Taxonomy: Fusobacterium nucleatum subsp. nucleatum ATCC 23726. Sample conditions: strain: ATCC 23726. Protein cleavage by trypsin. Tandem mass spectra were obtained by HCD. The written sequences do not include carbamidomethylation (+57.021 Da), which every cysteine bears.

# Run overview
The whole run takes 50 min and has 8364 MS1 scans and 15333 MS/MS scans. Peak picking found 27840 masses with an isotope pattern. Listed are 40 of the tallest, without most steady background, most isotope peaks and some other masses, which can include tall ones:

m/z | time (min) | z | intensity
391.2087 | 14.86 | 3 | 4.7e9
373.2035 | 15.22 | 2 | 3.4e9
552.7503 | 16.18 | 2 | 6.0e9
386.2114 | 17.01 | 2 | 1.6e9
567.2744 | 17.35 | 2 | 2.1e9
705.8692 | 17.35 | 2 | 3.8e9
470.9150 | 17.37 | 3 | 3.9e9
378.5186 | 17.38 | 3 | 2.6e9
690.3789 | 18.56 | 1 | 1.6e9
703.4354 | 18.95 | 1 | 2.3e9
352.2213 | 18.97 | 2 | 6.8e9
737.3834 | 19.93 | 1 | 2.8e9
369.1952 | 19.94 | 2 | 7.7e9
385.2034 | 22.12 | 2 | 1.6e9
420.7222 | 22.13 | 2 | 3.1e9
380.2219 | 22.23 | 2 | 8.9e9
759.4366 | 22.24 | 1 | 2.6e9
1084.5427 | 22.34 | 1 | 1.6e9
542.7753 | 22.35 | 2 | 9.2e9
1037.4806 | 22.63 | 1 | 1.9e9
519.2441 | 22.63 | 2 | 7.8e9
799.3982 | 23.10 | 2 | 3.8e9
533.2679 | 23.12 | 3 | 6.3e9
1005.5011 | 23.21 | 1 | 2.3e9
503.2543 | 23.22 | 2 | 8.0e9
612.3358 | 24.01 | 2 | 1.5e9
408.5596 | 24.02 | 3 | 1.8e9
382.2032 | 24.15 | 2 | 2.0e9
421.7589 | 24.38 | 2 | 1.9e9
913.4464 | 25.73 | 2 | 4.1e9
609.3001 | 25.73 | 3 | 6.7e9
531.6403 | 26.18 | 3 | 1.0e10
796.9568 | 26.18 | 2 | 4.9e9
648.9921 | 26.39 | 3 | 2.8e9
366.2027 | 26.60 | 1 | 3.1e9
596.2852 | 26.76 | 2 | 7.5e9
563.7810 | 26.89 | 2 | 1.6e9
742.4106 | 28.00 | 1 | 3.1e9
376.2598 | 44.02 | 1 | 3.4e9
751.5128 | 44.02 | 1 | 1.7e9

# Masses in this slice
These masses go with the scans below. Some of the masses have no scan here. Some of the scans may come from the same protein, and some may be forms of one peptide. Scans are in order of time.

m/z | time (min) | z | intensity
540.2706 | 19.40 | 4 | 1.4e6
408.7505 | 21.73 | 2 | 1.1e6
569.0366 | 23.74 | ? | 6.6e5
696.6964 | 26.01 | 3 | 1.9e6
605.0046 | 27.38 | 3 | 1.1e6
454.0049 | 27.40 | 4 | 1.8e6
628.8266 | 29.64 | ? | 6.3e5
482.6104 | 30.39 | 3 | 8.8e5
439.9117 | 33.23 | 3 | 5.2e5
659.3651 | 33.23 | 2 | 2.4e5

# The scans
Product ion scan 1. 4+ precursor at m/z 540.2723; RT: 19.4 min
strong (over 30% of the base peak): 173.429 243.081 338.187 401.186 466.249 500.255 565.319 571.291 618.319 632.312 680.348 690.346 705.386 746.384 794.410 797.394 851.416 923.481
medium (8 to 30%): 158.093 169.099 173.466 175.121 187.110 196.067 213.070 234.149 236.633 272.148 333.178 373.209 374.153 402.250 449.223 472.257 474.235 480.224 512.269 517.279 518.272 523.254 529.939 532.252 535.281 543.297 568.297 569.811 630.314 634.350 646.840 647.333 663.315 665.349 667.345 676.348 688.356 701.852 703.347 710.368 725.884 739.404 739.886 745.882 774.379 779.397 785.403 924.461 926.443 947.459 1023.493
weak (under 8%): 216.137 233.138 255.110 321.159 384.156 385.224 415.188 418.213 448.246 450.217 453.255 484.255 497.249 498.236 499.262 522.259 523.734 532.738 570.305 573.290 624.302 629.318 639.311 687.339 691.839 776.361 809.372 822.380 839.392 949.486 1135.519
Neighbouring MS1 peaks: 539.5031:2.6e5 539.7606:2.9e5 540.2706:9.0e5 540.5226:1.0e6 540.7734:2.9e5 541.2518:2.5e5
Proposed sequence: none found

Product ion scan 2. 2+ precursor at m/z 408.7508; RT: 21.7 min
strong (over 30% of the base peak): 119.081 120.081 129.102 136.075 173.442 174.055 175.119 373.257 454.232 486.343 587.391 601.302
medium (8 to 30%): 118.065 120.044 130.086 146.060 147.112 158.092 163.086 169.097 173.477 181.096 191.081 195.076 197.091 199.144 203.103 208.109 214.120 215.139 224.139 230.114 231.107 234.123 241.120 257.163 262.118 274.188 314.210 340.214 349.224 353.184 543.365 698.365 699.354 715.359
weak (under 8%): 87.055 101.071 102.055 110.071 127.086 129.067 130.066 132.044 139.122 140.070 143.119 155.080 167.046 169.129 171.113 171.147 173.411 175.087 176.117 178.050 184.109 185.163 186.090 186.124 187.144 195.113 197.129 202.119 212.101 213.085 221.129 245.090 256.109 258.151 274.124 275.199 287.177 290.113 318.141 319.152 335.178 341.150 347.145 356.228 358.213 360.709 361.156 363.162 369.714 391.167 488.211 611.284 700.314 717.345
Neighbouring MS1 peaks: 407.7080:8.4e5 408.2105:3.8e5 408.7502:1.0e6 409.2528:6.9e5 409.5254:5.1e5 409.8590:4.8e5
Proposed sequence: TQTLVVR - very high, 98%
Protein: Fructose-1,6-bisphosphatase (glpX, D5RCD7)
Peak identities: imm. Q (101.071), y1-NH3 (158.092), y1 (175.119), a2 (202.119), b2-H2O (212.101), b2-NH3 (213.085), b2 (230.114), y2-NH3 (257.163), y2 (274.188), int. TLV (314.210), y6-H2O 2+ (349.224), y3-NH3 (356.228), y3 (373.257), y4 (486.343), y5 (587.391)

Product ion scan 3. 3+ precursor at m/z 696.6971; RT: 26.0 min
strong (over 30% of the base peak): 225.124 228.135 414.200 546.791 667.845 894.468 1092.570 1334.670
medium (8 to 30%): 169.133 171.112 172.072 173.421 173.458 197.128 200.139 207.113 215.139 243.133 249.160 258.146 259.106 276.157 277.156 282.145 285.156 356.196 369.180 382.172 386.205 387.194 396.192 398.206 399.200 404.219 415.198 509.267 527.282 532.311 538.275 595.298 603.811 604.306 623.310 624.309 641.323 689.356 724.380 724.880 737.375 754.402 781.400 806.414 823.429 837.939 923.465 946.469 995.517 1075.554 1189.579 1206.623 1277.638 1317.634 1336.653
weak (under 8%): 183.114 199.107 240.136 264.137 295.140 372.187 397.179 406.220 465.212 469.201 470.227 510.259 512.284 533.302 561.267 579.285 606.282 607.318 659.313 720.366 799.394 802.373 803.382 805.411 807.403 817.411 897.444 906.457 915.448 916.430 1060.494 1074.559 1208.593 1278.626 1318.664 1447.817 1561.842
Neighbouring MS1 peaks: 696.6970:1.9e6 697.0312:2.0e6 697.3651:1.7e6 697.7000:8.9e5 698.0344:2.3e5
Proposed sequence: unknown

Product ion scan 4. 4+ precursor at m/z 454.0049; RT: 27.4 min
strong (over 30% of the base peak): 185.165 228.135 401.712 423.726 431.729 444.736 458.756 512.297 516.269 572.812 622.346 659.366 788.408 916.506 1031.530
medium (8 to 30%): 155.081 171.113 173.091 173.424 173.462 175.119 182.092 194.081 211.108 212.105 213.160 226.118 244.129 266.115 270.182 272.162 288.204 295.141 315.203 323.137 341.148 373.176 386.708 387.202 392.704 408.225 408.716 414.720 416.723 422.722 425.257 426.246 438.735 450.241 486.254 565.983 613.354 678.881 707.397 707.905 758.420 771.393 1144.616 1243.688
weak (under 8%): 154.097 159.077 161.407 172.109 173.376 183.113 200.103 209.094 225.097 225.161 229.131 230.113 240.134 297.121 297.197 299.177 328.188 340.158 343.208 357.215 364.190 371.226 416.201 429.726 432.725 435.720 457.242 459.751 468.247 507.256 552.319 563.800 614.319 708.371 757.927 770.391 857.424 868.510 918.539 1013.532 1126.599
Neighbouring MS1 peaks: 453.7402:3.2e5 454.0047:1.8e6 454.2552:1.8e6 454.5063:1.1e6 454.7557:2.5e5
Proposed sequence: VQATGIVLDKEFSHLR - very high, 99%
Protein: Outer membrane autotransporter barrel domain protein (HMPREF0397_0489, D5RBA4)
Peak identities: int. AT-H2O (155.081), int. TG (159.077), int. GI (171.113), int. QA-CO (172.109), int. AT (173.091), y1 (175.119), int. IV-CO (185.165), int. QA (200.103), b2-NH3 (211.108), int. ATG-H2O (212.105), int. IV (213.160), b2 (228.135), int. ATG (230.113), int. DK (244.129), int. GIV (270.182), int. TGI (272.162), y2 (288.204), int. VLD (328.188), int. LDK (357.215), int. DKE (373.176), y7-NH3 2+ (450.241), b5 (457.242), y7 2+ (458.756), y4 (512.297), y8 2+ (516.269), b6-H2O (552.319), y9-H2O 2+ (563.800), y9 2+ (572.812), y10 2+ (622.346), y5 (659.366), y11 2+ (678.881), y12 2+ (707.397), y12 2+ M+1 (707.905), y13 2+ (757.927), y6-H2O (770.391), y6 (788.408), y7 (916.506), y8 (1031.530), y9-H2O (1126.599), y9 (1144.616), y10 (1243.688)

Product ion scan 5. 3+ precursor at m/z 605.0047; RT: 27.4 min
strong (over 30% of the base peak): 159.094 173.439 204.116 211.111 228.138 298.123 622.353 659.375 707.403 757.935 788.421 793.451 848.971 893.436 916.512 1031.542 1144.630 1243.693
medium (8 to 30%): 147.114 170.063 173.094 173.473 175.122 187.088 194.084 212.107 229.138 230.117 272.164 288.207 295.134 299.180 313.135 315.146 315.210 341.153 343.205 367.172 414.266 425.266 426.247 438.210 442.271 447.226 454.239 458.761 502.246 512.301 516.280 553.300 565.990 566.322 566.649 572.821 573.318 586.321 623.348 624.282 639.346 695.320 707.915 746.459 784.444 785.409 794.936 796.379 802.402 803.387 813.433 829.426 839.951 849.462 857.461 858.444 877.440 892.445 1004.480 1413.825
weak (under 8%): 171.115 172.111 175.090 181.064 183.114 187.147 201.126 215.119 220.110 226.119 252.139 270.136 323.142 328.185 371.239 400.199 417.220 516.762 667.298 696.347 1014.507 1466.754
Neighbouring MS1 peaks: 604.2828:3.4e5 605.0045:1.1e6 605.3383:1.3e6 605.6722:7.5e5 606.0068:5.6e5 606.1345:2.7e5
Same neutral mass as scan 4, at another charge and at about the same time. Shared peaks include that scan's y8, y8 2+, y9, y9 2+, y10, y10 2+, y12 2+ and y13 2+.
Proposed sequence: VQATGIVLDKEFSHLR - very high, 99%
Protein: Outer membrane autotransporter barrel domain protein (HMPREF0397_0489, D5RBA4)
Peak identities: y1 (175.122), b2-NH3 (211.111), int. ATG-H2O (212.107), b2 (228.138), int. ATG (230.117), int. TGI (272.164), y2 (288.207), int. ATGI (343.205), y3 (425.266), y7 2+ (458.761), y4 (512.301), y8 2+ (516.280), b6-NH3 (553.300), y9 2+ (572.821), y9 2+ M+1 (573.318), y10 2+ (622.353), y5 (659.375), y12 2+ (707.403), y13 2+ (757.935), y14-H2O 2+ (784.444), y6 (788.421), y14 2+ (793.451), y15-NH3 2+ (848.971), y7 (916.512), y8-NH3 (1014.507), y8 (1031.542), y9 (1144.630), y10 (1243.693)

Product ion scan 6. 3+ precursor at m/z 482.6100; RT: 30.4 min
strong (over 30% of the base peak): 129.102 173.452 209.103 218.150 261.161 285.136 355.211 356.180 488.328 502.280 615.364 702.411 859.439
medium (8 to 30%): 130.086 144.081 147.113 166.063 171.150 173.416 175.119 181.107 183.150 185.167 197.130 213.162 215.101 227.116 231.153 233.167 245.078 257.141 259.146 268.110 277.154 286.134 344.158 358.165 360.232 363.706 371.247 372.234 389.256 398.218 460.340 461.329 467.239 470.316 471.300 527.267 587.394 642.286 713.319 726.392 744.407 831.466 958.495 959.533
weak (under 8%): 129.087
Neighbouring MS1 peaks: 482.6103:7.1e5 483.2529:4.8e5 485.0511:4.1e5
Proposed sequence: KFLVVDEIFHAK - very high, 99%
Protein: Outer membrane autotransporter barrel domain protein (HMPREF0397_0489, D5RBA4)
Peak identities: y1-H2O (129.102), y1-NH3 (130.086), y1 (147.113), int. LV-CO (185.167), int. HA (209.103), int. LV (213.162), int. VD (215.101), y2 (218.150), int. FL-CO (233.167), int. DE (245.078), int. FH-CO (257.141), b2-NH3 (259.146), int. FL (261.161), int. FH (285.136), y3 (355.211), int. DEI (358.165), int. FLV (360.232), y6-H2O 2+ (363.706), b3-H2O (371.247), b3-NH3 (372.234), b3 (389.256), int. IFH (398.218), b4-H2O (470.316), b4-NH3 (471.300), b4 (488.328), y4 (502.280), int. EIFH (527.267), b5 (587.394), y5 (615.364), y6-H2O (726.392), y6 (744.407), b7 (831.466), y7 (859.439), y8 (958.495)

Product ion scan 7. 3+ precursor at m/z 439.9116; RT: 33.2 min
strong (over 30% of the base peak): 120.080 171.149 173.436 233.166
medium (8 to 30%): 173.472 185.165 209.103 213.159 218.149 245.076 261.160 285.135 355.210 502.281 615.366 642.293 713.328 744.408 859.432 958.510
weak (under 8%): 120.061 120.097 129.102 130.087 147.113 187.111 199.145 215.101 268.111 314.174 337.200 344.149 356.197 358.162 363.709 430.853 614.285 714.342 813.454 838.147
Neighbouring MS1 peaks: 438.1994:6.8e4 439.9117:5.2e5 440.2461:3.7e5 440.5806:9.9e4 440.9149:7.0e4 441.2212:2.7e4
Relative to scan 6, the neutral mass is about 128.10 Da lighter. Recurring here: that scan's y1, y2, y3, y4, y5, y6, y7 and y8. Moved by the same mass: that scan's b3 to 261.160 (b2 here).
Proposed sequence: FLVVDEIFHAK - very high, 99%
Protein: Outer membrane autotransporter barrel domain protein (HMPREF0397_0489, D5RBA4)
Peak identities: imm. F (120.080), y1-H2O (129.102), y1-NH3 (130.087), y1 (147.113), int. VV-CO (171.149), int. LV-CO (185.165), int. VV (199.145), int. HA (209.103), int. LV (213.159), y2 (218.149), a2 (233.166), int. DE (245.076), b2 (261.160), int. FH (285.135), int. VVD (314.174), y3-H2O (337.200), int. VDE (344.149), y3 (355.210), int. DEI (358.162), y4 (502.281), y5 (615.366), y6 (744.408), y7 (859.432), y8 (958.510)

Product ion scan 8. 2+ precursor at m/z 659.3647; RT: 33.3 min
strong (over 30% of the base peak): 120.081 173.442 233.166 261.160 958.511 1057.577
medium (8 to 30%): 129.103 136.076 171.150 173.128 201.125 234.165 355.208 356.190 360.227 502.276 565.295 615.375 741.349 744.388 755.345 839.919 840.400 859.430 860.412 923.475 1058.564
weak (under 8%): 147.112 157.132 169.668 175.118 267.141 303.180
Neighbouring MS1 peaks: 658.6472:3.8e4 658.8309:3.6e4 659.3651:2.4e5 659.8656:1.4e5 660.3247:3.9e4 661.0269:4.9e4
Same neutral mass as scan 7, in a different charge state and at about the same time. Recurring here: that scan's b2, y1, y3, y4 and y7.
Proposed sequence: FLVVDEIFHAK - very high, 99%
Protein: Outer membrane autotransporter barrel domain protein (HMPREF0397_0489, D5RBA4)
Peak identities: imm. F (120.081), y1-H2O (129.103), y1 (147.112), y2-NH3 (201.125), a2 (233.166), b2 (261.160), y3 (355.208), b3 (360.227), y4 (502.276), y7 (859.430), y9 (1057.577)

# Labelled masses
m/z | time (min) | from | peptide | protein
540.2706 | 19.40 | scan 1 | not assigned | -
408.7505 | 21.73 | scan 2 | TQTLVVR | glpX
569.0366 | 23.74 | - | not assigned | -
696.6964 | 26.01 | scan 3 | not assigned | -
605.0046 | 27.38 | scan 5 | VQATGIVLDKEFSHLR | Outer membrane autotransporter barrel domain protein (D5RBA4)
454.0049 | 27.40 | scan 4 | VQATGIVLDKEFSHLR | Outer membrane autotransporter barrel domain protein (D5RBA4)
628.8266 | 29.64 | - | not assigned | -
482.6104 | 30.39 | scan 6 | KFLVVDEIFHAK | Outer membrane autotransporter barrel domain protein (D5RBA4)
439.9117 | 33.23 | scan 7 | FLVVDEIFHAK | Outer membrane autotransporter barrel domain protein (D5RBA4)
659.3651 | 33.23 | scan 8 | FLVVDEIFHAK | Outer membrane autotransporter barrel domain protein (D5RBA4)

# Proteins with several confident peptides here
- Scans 4, 5, 6, 7 and 8: 3 peptides of Outer membrane autotransporter barrel domain protein (HMPREF0397_0489, D5RBA4). These scans cover residues 3483-3498 and 3612-3623 of its 3786 residues.